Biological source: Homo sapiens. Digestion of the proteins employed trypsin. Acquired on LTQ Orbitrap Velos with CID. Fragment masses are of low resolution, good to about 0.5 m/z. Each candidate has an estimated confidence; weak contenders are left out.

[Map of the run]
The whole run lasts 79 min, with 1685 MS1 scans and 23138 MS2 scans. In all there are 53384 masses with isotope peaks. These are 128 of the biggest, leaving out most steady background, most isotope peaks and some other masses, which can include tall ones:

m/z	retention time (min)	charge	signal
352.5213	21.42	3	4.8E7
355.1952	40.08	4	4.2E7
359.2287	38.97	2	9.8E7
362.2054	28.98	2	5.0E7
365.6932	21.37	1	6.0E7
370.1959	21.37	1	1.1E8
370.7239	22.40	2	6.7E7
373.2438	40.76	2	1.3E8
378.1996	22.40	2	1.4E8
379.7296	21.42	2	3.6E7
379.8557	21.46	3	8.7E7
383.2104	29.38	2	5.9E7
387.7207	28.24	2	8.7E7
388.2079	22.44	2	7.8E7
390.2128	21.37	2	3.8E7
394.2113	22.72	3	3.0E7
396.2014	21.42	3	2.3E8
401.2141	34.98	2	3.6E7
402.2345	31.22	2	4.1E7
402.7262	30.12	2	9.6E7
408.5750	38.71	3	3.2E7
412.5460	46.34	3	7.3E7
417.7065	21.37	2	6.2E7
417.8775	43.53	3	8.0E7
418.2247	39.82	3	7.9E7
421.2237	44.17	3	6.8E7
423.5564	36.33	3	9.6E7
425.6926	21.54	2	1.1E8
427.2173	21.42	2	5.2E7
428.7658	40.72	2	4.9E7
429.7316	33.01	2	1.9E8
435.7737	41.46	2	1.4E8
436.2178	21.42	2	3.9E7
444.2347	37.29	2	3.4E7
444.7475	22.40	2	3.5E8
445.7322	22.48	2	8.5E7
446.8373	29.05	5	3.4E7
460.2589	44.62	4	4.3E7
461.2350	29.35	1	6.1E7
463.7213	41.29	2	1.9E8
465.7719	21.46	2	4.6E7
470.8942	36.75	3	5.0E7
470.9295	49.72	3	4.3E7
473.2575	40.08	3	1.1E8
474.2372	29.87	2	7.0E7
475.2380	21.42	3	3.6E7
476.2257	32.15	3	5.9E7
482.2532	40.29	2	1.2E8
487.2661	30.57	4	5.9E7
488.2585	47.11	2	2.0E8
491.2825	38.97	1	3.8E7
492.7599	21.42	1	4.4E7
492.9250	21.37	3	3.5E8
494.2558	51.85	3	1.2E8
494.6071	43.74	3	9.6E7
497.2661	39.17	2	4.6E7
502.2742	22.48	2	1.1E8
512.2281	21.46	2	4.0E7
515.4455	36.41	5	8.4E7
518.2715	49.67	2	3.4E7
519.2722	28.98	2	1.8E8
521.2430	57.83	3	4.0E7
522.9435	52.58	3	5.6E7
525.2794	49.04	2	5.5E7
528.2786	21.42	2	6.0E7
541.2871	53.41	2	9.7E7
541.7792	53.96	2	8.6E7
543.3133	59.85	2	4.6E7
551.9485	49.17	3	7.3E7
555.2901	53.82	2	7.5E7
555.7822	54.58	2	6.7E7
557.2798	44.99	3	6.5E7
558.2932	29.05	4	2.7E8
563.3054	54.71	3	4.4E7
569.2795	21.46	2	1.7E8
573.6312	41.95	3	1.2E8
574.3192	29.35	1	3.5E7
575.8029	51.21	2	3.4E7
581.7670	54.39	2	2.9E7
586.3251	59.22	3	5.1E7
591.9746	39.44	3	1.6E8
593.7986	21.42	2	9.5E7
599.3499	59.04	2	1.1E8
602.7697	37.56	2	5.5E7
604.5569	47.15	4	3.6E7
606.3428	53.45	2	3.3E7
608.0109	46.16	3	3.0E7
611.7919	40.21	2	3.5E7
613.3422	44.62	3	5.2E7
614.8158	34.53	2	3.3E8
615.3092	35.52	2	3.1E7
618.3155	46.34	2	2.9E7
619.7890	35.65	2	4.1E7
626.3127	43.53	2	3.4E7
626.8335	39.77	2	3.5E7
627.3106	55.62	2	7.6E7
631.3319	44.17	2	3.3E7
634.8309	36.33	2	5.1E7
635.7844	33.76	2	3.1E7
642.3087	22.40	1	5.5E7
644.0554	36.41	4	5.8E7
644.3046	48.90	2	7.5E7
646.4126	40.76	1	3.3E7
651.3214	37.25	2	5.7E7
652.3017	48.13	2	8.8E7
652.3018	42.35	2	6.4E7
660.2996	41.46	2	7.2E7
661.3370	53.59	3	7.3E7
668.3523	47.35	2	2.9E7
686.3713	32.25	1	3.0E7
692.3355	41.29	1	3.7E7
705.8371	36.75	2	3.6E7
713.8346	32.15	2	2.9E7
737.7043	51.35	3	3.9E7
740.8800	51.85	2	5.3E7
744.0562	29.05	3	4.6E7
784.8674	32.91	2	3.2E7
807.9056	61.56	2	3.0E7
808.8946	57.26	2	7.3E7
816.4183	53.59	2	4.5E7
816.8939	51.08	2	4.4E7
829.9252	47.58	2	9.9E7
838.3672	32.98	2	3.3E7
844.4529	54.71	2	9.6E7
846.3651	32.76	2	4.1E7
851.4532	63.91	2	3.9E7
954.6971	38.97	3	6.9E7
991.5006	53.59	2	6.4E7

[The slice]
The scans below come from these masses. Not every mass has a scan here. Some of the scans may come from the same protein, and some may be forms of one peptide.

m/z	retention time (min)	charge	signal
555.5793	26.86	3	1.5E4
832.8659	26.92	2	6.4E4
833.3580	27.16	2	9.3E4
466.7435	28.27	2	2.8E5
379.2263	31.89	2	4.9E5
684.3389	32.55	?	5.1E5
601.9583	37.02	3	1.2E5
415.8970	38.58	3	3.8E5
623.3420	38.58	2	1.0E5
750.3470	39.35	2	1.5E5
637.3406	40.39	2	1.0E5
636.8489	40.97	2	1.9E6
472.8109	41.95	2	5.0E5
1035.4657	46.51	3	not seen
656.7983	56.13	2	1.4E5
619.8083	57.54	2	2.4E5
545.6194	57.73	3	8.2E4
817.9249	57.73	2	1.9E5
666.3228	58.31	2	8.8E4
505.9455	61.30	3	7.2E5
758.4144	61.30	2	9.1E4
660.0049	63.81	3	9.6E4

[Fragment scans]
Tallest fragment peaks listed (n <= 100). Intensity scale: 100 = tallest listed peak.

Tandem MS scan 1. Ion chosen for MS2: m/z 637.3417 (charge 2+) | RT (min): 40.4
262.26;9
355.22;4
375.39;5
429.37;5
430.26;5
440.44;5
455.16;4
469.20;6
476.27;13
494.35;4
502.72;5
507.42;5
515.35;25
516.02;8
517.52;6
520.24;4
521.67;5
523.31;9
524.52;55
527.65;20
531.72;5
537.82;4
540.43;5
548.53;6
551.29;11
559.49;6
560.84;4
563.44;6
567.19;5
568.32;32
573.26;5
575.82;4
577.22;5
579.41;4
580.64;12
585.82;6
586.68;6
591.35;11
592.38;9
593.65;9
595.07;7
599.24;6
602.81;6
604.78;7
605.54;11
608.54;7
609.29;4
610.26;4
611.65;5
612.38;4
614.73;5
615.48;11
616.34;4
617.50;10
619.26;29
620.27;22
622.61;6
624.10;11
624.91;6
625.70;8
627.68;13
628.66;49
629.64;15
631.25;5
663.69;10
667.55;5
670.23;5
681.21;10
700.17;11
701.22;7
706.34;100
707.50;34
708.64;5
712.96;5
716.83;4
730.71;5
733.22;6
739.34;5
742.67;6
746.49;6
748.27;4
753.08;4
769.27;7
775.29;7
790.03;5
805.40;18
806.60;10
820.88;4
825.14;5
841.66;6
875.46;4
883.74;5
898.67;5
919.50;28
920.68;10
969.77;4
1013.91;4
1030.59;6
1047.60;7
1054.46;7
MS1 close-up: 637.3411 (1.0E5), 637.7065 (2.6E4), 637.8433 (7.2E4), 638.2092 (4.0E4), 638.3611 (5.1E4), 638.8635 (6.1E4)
Ranked matches:
* LLQNVN[Deamidated]DTLSR (firm, 98%)
Source protein: E3 ubiquitin-protein ligase TRIM38 (TRIM38, O00635)
Peak assignments: 262.26 (y2), 355.22 (b3), 469.20 (b4), 476.27 (y4), 515.35 (y9-H2O(2+)), 524.52 (y9(2+)), 551.29 (b5-NH3), 568.32 (b5), 573.26 (y5-H2O), 591.35 (y5), 628.66 (precursor-H2O(2+)), 706.34 (y6), 707.50 (y6+i), 805.40 (y7), 919.50 (y8), 920.68 (y8+i), 1047.60 (y9)

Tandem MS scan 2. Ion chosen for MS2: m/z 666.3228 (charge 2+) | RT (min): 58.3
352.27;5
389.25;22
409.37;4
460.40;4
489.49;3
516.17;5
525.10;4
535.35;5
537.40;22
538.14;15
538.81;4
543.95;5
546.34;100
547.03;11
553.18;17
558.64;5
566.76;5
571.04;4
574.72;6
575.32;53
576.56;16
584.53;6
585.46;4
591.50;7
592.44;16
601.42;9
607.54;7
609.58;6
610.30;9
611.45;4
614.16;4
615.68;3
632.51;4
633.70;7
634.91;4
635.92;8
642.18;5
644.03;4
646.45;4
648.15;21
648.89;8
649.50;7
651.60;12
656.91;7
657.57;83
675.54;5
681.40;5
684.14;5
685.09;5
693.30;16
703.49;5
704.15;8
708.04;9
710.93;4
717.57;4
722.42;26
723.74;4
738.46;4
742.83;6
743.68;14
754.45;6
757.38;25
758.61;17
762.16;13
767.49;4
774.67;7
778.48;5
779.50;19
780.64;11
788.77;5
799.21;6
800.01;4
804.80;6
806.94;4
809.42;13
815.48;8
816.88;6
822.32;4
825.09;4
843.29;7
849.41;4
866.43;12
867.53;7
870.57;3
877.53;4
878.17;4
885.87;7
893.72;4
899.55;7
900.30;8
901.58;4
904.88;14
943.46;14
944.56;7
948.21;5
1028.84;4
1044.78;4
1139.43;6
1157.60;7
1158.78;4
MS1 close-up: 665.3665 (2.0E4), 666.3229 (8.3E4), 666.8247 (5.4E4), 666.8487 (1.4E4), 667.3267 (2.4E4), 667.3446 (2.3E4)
Ranked matches:
* [Gln->pyro-Glu]-QEPQSGFWTLR (firm, 99%)
Source protein: E3 ubiquitin-protein ligase TRIM38 (TRIM38, O00635)
Peak assignments: 389.25 (y3), 537.40 (y9-H2O(2+)), 546.34 (y9(2+)), 553.18 (b5), 575.32 (y4), 610.30 (b6), 611.45 (b6+i), 657.57 (precursor-H2O(2+)), 722.42 (y5), 757.38 (b7), 779.50 (y6), 780.64 (y6+i), 849.41 (y7-NH3), 866.43 (y7), 867.53 (y7+i), 943.46 (b8), 944.56 (b8+i), 1157.60 (b10), 1158.78 (b10+i)

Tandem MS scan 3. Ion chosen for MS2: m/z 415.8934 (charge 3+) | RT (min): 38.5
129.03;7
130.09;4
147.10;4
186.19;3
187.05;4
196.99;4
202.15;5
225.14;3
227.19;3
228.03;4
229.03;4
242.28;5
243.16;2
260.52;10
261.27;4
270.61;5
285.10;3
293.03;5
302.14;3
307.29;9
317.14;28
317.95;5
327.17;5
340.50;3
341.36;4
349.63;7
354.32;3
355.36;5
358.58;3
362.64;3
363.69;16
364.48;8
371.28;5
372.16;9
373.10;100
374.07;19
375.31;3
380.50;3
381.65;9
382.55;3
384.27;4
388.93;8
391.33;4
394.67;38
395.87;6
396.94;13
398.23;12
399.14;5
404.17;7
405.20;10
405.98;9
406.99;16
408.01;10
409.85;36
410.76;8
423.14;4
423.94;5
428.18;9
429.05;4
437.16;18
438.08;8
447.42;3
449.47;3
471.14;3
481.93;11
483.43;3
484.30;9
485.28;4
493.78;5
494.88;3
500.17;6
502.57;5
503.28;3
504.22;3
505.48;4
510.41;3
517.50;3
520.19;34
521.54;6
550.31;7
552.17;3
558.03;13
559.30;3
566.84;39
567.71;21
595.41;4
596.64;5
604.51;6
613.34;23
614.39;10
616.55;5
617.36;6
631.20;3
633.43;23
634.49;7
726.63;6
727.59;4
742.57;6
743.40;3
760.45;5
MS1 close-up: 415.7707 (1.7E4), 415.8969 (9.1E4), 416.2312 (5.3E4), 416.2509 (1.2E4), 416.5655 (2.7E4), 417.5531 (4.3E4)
Ranked matches:
* IKELELM[Oxidation]PEK (firm, 99%)
Source protein: Transcriptional repressor CTCFL (CTCFL, Q8NI51)
Peak assignments: 147.10 (y1), 307.29 (b5(2+)), 317.14 (y5(2+)), 363.69 (b6(2+)), 371.28 (b3), 373.10 (y3), 374.07 (y3+i), 381.65 (y6(2+)), 409.85 (precursor-H2O(3+)), 428.18 (b7-H2O(2+)), 437.16 (b7(2+)), 484.30 (b4), 520.19 (y4), 566.84 (y9(2+)), 613.34 (b5), 614.39 (b5+i), 633.43 (y5), 634.49 (y5+i)

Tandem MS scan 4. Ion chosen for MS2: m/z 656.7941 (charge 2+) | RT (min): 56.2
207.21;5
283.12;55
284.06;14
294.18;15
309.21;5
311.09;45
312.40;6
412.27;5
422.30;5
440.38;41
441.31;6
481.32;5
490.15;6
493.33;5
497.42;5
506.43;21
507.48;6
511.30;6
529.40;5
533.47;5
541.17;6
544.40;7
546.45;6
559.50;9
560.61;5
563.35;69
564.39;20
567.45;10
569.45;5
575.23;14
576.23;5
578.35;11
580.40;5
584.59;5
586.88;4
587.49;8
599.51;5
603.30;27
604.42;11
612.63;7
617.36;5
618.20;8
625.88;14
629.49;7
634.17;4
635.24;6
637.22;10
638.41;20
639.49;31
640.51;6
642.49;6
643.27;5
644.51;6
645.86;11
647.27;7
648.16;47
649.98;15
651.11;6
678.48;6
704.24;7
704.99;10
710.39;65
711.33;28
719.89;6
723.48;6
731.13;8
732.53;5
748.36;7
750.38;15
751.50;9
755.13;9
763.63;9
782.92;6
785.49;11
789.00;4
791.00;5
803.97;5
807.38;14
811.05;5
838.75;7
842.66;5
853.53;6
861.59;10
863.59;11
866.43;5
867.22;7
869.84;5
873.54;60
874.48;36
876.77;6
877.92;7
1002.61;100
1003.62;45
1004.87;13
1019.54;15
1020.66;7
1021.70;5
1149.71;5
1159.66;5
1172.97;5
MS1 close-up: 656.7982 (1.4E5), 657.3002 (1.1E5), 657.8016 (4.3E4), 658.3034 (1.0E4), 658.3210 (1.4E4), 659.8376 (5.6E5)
Ranked matches:
* YFEYFGPDFK (firm, 99%)
Source protein: Histone deacetylase 1 (HDAC1, Q13547) (or a close relative)
Peak assignments: 283.12 (a2), 294.18 (y2), 311.09 (b2), 412.27 (a3), 422.30 (b3-H2O), 440.38 (b3), 441.31 (b3+i), 506.43 (y4), 507.48 (y4+i), 563.35 (y5), 564.39 (y5+i), 575.23 (a4 or y9(2+)), 603.30 (b4), 604.42 (b4+i), 648.16 (precursor-H2O(2+)), 710.39 (y6), 711.33 (y6+i), 750.38 (b5), 751.50 (b5+i), 807.38 (b6), 873.54 (y7), 874.48 (y7+i), 1002.61 (y8), 1003.62 (y8+i), 1019.54 (b8), 1020.66 (b8+i)

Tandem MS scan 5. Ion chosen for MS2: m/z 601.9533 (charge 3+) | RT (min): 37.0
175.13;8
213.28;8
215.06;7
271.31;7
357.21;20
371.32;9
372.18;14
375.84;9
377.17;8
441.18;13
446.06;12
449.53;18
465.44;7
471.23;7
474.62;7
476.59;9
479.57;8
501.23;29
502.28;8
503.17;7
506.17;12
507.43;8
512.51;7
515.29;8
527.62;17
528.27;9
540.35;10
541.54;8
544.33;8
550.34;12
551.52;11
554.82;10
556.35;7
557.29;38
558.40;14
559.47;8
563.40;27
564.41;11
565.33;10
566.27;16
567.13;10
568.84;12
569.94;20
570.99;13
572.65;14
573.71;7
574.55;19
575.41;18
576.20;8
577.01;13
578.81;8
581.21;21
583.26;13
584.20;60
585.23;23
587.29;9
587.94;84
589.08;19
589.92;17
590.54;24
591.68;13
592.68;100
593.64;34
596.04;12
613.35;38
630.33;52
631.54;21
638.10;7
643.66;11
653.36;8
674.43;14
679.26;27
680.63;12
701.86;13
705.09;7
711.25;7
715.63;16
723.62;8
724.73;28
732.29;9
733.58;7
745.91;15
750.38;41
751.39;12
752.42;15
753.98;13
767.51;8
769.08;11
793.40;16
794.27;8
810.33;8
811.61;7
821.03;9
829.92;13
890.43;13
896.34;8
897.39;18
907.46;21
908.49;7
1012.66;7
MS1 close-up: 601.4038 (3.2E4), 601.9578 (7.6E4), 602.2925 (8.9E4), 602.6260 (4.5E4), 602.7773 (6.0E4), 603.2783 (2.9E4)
Ranked matches:
* HIVEAEAM[Oxidation]NYEGSPIK (firm, 99%)
Source protein: Nucleophosmin (NPM1, P06748)
Peak assignments: 357.21 (y3), 375.84 (b7(2+)), 501.23 (y5), 502.28 (y5+i), 506.17 (b9(2+)), 550.34 (b5), 563.40 (y10(2+)), 578.81 (b10-H2O(2+)), 587.94 (b10(2+)), 613.35 (y6-NH3), 630.33 (y6), 679.26 (b6), 750.38 (b7), 751.39 (b7+i), 793.40 (y7), 794.27 (y7+i), 897.39 (b8), 907.46 (y8), 908.49 (y8+i)

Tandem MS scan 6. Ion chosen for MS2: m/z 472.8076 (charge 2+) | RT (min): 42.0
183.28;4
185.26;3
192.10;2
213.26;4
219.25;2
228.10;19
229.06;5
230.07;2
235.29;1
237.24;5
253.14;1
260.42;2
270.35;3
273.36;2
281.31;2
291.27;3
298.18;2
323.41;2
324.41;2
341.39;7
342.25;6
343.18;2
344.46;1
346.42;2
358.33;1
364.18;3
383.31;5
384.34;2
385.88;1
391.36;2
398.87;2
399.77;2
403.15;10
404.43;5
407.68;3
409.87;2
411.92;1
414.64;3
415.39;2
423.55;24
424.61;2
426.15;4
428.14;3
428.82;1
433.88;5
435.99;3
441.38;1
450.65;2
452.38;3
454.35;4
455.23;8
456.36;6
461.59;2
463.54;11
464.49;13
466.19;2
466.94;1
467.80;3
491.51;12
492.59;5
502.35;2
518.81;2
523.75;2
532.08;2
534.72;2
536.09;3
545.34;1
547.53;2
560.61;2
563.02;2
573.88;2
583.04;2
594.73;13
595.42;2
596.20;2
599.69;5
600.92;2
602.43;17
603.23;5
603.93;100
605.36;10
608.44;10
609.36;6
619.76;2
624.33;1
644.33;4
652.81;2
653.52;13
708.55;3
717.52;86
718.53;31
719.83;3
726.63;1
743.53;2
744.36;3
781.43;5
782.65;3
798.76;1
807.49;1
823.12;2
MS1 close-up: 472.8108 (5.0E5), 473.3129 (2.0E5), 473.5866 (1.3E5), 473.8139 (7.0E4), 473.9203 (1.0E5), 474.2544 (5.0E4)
Ranked matches:
* VKLLSISGK (firm, 99%)
Source protein: Nucleophosmin (NPM1, P06748)
Peak assignments: 228.10 (b2 or b4(2+)), 291.27 (y3), 341.39 (b3), 404.43 (y4), 423.55 (y8(2+)), 454.35 (b4), 491.51 (y5), 492.59 (y5+i), 717.52 (y7), 718.53 (y7+i)

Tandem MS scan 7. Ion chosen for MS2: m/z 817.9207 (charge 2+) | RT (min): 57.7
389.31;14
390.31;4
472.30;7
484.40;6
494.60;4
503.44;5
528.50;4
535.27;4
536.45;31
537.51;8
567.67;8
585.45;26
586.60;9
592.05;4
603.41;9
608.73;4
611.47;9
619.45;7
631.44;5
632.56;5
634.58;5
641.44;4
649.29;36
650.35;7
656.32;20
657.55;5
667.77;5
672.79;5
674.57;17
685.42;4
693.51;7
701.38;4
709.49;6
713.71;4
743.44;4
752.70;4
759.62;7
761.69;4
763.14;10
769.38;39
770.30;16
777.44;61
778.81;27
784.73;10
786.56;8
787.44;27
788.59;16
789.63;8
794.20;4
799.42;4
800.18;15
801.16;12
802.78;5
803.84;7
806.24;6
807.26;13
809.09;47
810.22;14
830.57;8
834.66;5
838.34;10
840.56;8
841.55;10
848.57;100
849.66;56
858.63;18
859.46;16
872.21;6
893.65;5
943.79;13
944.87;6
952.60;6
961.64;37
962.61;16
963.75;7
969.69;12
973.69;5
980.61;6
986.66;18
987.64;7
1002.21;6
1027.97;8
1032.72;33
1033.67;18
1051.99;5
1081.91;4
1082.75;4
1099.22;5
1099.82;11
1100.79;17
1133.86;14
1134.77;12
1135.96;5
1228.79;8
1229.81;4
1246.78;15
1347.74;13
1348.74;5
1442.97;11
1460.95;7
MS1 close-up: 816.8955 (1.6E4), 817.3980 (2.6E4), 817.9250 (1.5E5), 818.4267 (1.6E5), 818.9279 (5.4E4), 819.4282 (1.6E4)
Ranked matches:
* ASDDLTALAQIM[Oxidation]TIR (firm, 99%)
Source protein: Cell division cycle 7-related protein kinase (CDC7, O00311)
Peak assignments: 389.31 (y3 or b4), 484.40 (b5-H2O), 536.45 (y4), 537.51 (y4+i), 585.45 (b6-H2O), 586.60 (b6-H2O+i), 603.41 (b6), 631.44 (y5-H2O), 649.29 (y5), 650.35 (y5+i), 656.32 (b7-H2O), 674.57 (b7), 769.38 (b8-H2O), 770.30 (b8-H2O+i), 777.44 (y6), 787.44 (b8), 788.59 (b8+i), 809.09 (precursor-H2O(2+)), 830.57 (y7-H2O or a9), 840.56 (b9-H2O), 848.57 (y7), 849.66 (y7+i), 858.63 (b9), 961.64 (y8), 962.61 (y8+i), 969.69 (b10-NH3), 986.66 (b10), 987.64 (b10+i), 1032.72 (y9), 1033.67 (y9+i), 1099.82 (b11), 1133.86 (y10), 1134.77 (y10+i), 1246.78 (y11 or b12), 1347.74 (b13), 1348.74 (b13+i), 1442.97 (b14-H2O), 1460.95 (b14)

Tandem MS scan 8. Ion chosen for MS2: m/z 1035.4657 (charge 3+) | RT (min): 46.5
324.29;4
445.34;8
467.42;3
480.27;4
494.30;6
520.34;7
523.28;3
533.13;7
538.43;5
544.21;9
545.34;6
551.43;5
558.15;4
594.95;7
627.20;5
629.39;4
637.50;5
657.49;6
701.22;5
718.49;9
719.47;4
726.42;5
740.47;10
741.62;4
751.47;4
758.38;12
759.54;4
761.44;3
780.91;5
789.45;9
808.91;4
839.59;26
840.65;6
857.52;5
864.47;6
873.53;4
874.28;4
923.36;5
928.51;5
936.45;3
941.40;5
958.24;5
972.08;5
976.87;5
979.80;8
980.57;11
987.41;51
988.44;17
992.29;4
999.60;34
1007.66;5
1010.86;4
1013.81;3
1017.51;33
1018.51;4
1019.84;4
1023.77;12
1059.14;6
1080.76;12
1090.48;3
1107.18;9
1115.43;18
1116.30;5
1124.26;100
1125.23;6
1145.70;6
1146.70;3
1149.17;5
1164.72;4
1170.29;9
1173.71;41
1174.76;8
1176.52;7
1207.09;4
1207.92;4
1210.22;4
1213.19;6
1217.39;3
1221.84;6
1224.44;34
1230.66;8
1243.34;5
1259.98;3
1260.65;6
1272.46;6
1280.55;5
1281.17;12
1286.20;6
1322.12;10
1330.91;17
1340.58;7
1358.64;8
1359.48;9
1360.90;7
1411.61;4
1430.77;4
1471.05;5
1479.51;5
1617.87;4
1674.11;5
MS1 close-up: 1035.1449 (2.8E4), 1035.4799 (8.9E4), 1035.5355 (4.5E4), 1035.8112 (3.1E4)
Ranked matches:
* SDEIVLTVSNSNVEEQ[Deamidated]EDQPTAGQADAEK (speculative, 35%)
* SDEIVLTVSNSN[Deamidated]VEEQEDQPTAGQADAEK (speculative, 35%)
* SDEIVLTVSN[Deamidated]SNVEEQEDQPTAGQADAEK (speculative, 20%)
The peaks do not settle the modification site.
Source protein: Transcriptional repressor CTCFL (CTCFL, Q8NI51)
Peak assignments (best match): 533.13 (y5), 544.21 (b5), 718.49 (y7), 719.47 (y7+i), 740.47 (b7-H2O), 741.62 (b7-H2O+i), 758.38 (b7), 759.54 (b7+i), 789.45 (y8), 839.59 (b8-H2O), 840.65 (b8-H2O+i), 857.52 (b8), 923.36 (y17(2+)), 980.57 (y18(2+)), 987.41 (y10), 988.44 (y10+i), 1023.77 (y19(2+)), 1080.76 (y20(2+)), 1115.43 (y11), 1116.30 (y11+i), 1124.26 (y21(2+)), 1173.71 (y22(2+)), 1224.44 (y23(2+)), 1230.66 (y12), 1281.17 (y24(2+)), 1330.91 (y25(2+)), 1358.64 (b13), 1359.48 (y13)

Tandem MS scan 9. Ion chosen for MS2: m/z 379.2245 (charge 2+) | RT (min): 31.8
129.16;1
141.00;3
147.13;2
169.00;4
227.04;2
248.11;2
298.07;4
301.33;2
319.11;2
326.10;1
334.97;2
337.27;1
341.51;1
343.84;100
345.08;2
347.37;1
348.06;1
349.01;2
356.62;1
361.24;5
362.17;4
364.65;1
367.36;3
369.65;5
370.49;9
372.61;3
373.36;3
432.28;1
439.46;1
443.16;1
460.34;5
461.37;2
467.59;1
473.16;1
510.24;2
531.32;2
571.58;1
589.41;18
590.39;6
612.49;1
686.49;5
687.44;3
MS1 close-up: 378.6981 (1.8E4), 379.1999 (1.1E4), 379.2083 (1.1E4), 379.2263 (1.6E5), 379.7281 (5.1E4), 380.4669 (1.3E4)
Ranked matches:
* APELVTK (fair, 80%)
* APEVLTK (speculative, 10%)
Different peptides fit this precursor.
Peak assignments (best match): 141.00 (a2), 169.00 (b2), 248.11 (y2), 298.07 (b3), 343.84 (y6(2+)), 370.49 (precursor-H2O(2+)), 460.34 (y4), 589.41 (y5), 590.39 (y5+i), 686.49 (y6), 687.44 (y6+i)

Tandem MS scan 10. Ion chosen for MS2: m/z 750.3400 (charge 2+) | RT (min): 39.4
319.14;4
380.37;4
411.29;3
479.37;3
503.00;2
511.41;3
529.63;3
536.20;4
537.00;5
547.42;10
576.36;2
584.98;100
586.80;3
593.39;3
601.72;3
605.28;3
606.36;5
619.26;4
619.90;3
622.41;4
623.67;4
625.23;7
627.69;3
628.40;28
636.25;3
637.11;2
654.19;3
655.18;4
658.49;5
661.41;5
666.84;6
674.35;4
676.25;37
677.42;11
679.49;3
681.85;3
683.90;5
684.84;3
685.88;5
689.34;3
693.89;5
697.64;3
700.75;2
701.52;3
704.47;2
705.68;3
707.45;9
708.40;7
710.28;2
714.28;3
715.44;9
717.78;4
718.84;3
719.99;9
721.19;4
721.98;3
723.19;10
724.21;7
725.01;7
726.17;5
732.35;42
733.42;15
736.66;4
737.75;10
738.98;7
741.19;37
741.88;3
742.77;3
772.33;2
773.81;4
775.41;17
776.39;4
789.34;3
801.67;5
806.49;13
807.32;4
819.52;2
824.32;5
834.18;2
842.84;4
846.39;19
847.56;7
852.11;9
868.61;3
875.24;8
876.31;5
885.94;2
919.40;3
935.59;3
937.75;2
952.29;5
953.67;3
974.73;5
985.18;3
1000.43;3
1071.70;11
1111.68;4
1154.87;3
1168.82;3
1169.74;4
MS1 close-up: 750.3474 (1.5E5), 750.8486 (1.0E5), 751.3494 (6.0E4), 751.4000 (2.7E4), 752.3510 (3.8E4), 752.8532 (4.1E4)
Ranked matches:
* EDSPPQAVEDLDGK (firm, 99%)
Source protein: Erythroid transcription factor (GATA1, P15976)
Peak assignments: 319.14 (y3), 547.42 (y5), 584.98 (y11(2+)), 628.40 (y12(2+)), 636.25 (b6-H2O), 654.19 (b6), 676.25 (y6), 677.42 (y6+i), 707.45 (b7-H2O), 741.19 (precursor-H2O(2+)), 775.41 (y7), 776.39 (y7+i), 806.49 (b8-H2O), 824.32 (b8), 846.39 (y8), 847.56 (y8+i), 1071.70 (y10)

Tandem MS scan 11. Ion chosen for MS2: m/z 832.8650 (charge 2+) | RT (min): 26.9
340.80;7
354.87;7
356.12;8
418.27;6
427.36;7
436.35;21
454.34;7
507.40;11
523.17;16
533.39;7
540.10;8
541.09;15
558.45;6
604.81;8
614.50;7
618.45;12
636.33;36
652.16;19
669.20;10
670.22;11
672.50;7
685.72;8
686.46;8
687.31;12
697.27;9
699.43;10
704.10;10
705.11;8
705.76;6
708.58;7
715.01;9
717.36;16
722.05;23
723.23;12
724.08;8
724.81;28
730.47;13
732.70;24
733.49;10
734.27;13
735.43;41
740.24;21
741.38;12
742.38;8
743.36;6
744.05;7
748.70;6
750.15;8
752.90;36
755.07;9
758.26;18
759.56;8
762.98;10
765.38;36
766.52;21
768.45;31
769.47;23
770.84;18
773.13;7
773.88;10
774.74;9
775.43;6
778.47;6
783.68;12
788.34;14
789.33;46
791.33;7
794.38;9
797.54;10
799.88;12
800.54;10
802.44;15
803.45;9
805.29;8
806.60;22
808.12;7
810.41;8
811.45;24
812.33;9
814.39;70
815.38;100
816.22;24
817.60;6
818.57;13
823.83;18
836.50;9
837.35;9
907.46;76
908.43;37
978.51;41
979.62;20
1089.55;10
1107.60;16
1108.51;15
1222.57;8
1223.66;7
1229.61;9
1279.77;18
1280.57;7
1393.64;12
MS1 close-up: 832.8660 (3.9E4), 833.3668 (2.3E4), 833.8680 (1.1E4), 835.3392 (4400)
Ranked matches:
* EAANGDEAAAEEASTTK (firm, 99%)
Source protein: Transcriptional repressor CTCFL (CTCFL, Q8NI51)
Peak assignments: 418.27 (y4-H2O), 436.35 (y4), 454.34 (y9(2+)), 507.40 (y5), 636.33 (y6), 669.20 (b7-H2O), 670.22 (b7-NH3), 687.31 (b7), 740.24 (b8-H2O), 741.38 (b8-H2O+i), 758.26 (b8), 765.38 (y7), 766.52 (y7+i), 768.45 (y16(2+)), 823.83 (precursor-H2O(2+)), 836.50 (y8), 907.46 (y9), 908.43 (y9+i), 978.51 (y10), 979.62 (y10+i), 1089.55 (y11-H2O), 1107.60 (y11), 1222.57 (y12), 1223.66 (y12+i), 1229.61 (b13), 1393.64 (y14)

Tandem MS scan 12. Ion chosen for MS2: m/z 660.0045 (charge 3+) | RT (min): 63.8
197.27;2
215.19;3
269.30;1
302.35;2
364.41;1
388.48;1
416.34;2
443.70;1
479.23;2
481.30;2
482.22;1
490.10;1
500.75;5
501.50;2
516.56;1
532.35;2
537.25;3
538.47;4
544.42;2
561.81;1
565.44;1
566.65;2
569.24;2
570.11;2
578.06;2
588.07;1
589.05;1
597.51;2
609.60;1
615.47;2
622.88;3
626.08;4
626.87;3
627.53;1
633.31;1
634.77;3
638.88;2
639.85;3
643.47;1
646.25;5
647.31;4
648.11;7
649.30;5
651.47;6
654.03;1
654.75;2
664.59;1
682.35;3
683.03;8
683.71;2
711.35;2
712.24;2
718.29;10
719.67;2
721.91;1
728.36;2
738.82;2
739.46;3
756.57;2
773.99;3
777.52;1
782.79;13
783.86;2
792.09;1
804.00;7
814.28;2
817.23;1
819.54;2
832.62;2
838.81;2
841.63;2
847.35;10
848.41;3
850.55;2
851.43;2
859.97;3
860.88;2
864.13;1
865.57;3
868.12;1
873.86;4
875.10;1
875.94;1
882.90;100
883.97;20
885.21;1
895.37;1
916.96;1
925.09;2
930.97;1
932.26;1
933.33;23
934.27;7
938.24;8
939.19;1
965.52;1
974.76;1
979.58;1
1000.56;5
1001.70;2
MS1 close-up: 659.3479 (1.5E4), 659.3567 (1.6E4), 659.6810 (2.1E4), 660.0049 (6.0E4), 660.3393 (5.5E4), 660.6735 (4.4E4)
Ranked matches:
* ITAEEALLHPFFKDM[Oxidation]SL (firm, 99%)
Source protein: Cell division cycle 7-related protein kinase (CDC7, O00311)
Peak assignments: 215.19 (b2), 500.75 (y8(2+)), 569.24 (y9(2+)), 626.08 (y10(2+)), 682.35 (y11(2+)), 718.29 (y12(2+)), 782.79 (y13(2+)), 841.63 (b8), 847.35 (y14(2+)), 882.90 (y15(2+)), 933.33 (y16(2+)), 1000.56 (y8), 1001.70 (y8+i)

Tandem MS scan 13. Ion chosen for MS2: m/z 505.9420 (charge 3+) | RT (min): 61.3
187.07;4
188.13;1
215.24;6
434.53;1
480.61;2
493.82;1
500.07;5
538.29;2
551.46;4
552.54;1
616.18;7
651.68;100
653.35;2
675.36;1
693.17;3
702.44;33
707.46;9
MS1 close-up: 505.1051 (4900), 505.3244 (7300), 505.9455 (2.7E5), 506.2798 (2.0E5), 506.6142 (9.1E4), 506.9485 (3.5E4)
Against scan 12, the neutral mass is about 462.19 Da lighter. Shared peaks include scan 12's b2. Shifted by that mass, divided by the ion's charge: that scan's y13(2+) to 551.46 (y9(2+) here), y14(2+) to 616.18 (y10(2+) here), y15(2+) to 651.68 (y11(2+) here).
Ranked matches:
* ITAEEALLHPFFK (good, 90%)
Source protein: Cell division cycle 7-related protein kinase (CDC7, O00311)
Peak assignments: 187.07 (a2), 215.24 (b2), 500.07 (precursor-H2O(3+)), 551.46 (y9(2+)), 616.18 (y10(2+)), 651.68 (y11(2+)), 675.36 (y5)

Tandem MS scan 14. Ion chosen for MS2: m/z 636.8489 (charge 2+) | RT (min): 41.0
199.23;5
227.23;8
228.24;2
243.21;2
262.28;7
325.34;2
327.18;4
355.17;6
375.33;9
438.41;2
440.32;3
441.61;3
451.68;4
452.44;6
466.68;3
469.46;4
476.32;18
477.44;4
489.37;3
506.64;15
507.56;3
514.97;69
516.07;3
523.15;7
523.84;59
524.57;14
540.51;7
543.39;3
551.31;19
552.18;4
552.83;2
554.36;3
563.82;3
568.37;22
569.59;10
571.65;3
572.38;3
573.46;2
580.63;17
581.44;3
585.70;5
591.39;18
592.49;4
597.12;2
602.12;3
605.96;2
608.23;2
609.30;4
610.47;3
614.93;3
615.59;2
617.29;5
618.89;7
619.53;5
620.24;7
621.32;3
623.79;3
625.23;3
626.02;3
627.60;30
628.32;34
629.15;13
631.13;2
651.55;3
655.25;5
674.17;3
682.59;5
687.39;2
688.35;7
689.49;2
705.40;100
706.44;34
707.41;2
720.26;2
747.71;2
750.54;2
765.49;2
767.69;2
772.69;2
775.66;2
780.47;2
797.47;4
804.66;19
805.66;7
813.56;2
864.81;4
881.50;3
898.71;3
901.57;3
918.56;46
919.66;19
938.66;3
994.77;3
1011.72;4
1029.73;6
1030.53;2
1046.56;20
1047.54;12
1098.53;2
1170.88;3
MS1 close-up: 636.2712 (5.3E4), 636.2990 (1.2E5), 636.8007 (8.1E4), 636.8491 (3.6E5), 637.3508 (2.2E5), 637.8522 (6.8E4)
Relative to scan 1, the neutral mass is about 0.99 Da lighter. Shared peaks include that scan's b4, b5, y2, y4 and y5.
Ranked matches:
* LLQNVNDTLSR (firm, 99%)
Source protein: E3 ubiquitin-protein ligase TRIM38 (TRIM38, O00635)
Peak assignments: 199.23 (a2), 227.23 (b2), 262.28 (y2), 375.33 (y3), 469.46 (b4), 476.32 (y4), 477.44 (y4+i), 514.97 (y9-H2O(2+)), 523.84 (y9(2+)), 551.31 (b5-NH3), 552.18 (b5-NH3+i), 568.37 (b5), 580.63 (y10(2+)), 591.39 (y5), 592.49 (y5+i), 628.32 (precursor-H2O(2+)), 682.59 (b6), 687.39 (y6-H2O), 688.35 (y6-NH3), 689.49 (y6-NH3+i), 705.40 (y6), 706.44 (y6+i), 780.47 (b7-NH3), 797.47 (b7), 804.66 (y7), 805.66 (y7+i), 881.50 (b8-NH3), 901.57 (y8-NH3), 918.56 (y8), 919.66 (y8+i), 1011.72 (b9), 1046.56 (y9), 1047.54 (y9+i)

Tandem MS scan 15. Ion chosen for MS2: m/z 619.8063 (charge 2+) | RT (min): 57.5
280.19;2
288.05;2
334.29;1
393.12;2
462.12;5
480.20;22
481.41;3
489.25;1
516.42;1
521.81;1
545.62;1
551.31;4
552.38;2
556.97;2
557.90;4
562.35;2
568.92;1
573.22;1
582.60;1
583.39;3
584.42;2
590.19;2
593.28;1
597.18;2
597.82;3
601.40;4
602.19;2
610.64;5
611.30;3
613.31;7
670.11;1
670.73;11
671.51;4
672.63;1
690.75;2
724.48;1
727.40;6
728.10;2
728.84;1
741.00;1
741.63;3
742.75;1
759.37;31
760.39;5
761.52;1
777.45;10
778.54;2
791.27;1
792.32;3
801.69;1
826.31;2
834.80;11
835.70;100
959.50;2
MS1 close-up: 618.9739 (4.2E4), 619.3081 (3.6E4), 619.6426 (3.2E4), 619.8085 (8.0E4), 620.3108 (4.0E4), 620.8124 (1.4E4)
Ranked matches:
* M[Oxidation]SVQPTVSLGGF (fair, 75%)
* none of these (speculative, 25%)
Source protein: Nucleophosmin (NPM1, P06748), if the peptide is right
Peak assignments: 462.12 (b4), 480.20 (y5), 759.37 (b7), 760.39 (b7+i), 777.45 (y8), 778.54 (y8+i), 959.50 (b9)

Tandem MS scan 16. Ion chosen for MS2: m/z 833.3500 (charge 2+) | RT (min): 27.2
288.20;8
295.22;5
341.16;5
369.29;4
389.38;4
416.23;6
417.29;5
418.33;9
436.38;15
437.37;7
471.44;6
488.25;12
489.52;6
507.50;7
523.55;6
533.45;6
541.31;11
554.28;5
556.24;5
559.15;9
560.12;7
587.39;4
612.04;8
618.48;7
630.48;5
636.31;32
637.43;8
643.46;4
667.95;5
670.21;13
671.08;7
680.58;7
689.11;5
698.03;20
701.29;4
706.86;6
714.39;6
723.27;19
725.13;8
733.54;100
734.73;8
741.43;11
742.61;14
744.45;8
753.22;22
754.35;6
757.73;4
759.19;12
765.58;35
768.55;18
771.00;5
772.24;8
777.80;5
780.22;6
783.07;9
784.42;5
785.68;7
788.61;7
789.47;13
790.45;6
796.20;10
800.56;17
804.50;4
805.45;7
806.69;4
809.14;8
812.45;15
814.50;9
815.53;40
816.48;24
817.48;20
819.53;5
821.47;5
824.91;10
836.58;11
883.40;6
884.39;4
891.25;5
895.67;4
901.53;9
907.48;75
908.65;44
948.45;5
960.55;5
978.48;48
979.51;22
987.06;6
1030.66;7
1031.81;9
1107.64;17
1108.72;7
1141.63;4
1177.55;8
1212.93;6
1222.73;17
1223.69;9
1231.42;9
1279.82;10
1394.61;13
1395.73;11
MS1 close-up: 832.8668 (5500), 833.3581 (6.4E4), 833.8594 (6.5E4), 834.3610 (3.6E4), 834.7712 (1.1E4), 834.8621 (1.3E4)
Against scan 11, the neutral mass is about 0.97 Da heavier. Shared peaks include scan 11's y5, y6, y7, y8, y9, y10, y11 and y12.
Ranked matches:
* EAAN[Deamidated]GDEAAAEEASTTK (firm, 98%)
Source protein: Transcriptional repressor CTCFL (CTCFL, Q8NI51)
Peak assignments: 369.29 (b4-H2O), 416.23 (a5), 418.33 (y4-H2O), 436.38 (y4), 507.50 (y5), 541.31 (b6-H2O), 559.15 (b6), 612.04 (y12(2+)), 636.31 (y6), 637.43 (y6+i), 670.21 (b7-H2O), 671.08 (b7-H2O+i), 698.03 (y14(2+)), 733.54 (y15(2+)), 741.43 (b8-H2O), 759.19 (b8), 765.58 (y7), 812.45 (b9-H2O), 836.58 (y8), 883.40 (b10-H2O), 901.53 (b10), 907.48 (y9), 908.65 (y9+i), 960.55 (y10-H2O), 978.48 (y10), 979.51 (y10+i), 1107.64 (y11), 1108.72 (y11+i), 1222.73 (y12), 1223.69 (y12+i), 1279.82 (y13), 1394.61 (y14), 1395.73 (y14+i)

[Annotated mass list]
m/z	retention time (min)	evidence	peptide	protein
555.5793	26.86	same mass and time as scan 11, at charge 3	EAANGDEAAAEEASTTK	CTCFL
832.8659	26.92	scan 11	EAANGDEAAAEEASTTK	CTCFL
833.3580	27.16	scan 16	EAAN[Deamidated]GDEAAAEEASTTK	CTCFL
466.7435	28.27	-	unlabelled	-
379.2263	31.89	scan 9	APELVTK (uncertain)	-
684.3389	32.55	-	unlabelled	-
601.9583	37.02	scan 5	HIVEAEAM[Oxidation]NYEGSPIK	NPM1
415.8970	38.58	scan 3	IKELELM[Oxidation]PEK	CTCFL
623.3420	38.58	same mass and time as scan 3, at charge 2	IKELELM[Oxidation]PEK	CTCFL
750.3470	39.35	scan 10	EDSPPQAVEDLDGK	GATA1
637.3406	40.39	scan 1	LLQNVN[Deamidated]DTLSR	TRIM38
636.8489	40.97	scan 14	LLQNVNDTLSR	TRIM38
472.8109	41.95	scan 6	VKLLSISGK	NPM1
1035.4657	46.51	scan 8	SDEIVLTVSNSNVEEQ[Deamidated]EDQPTAGQADAEK (site uncertain)	CTCFL
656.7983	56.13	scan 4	YFEYFGPDFK	HDAC1 (or a close relative)
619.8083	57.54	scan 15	M[Oxidation]SVQPTVSLGGF (uncertain)	NPM1, if the peptide is right
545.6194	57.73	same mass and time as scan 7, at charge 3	ASDDLTALAQIM[Oxidation]TIR	CDC7
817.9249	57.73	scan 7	ASDDLTALAQIM[Oxidation]TIR	CDC7
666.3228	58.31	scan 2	[Gln->pyro-Glu]-QEPQSGFWTLR	TRIM38
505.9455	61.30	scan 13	ITAEEALLHPFFK	CDC7
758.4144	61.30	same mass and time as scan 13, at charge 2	ITAEEALLHPFFK	CDC7
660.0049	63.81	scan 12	ITAEEALLHPFFKDM[Oxidation]SL	CDC7

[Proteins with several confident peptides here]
- Scans 1, 2 and 14: 2 peptides of E3 ubiquitin-protein ligase TRIM38 (TRIM38, O00635). These scans cover residues 244-254 and 376-386 of its 465 residues.
- Scans 3, 8, 11 and 16: 3 peptides of Transcriptional repressor CTCFL (CTCFL, Q8NI51). These scans cover residues 16-25, 212-240 and 608-624 of its 663 residues.
- Scans 5 and 6: 2 peptides of Nucleophosmin (NPM1, P06748). These scans cover residues 58-73 and 133-141 of its 294 residues. Scan 15 may belong here too.
- Scans 7, 12 and 13: 3 peptides of Cell division cycle 7-related protein kinase (CDC7, O00311). These scans cover residues 417-431 and 558-574 of its 574 residues.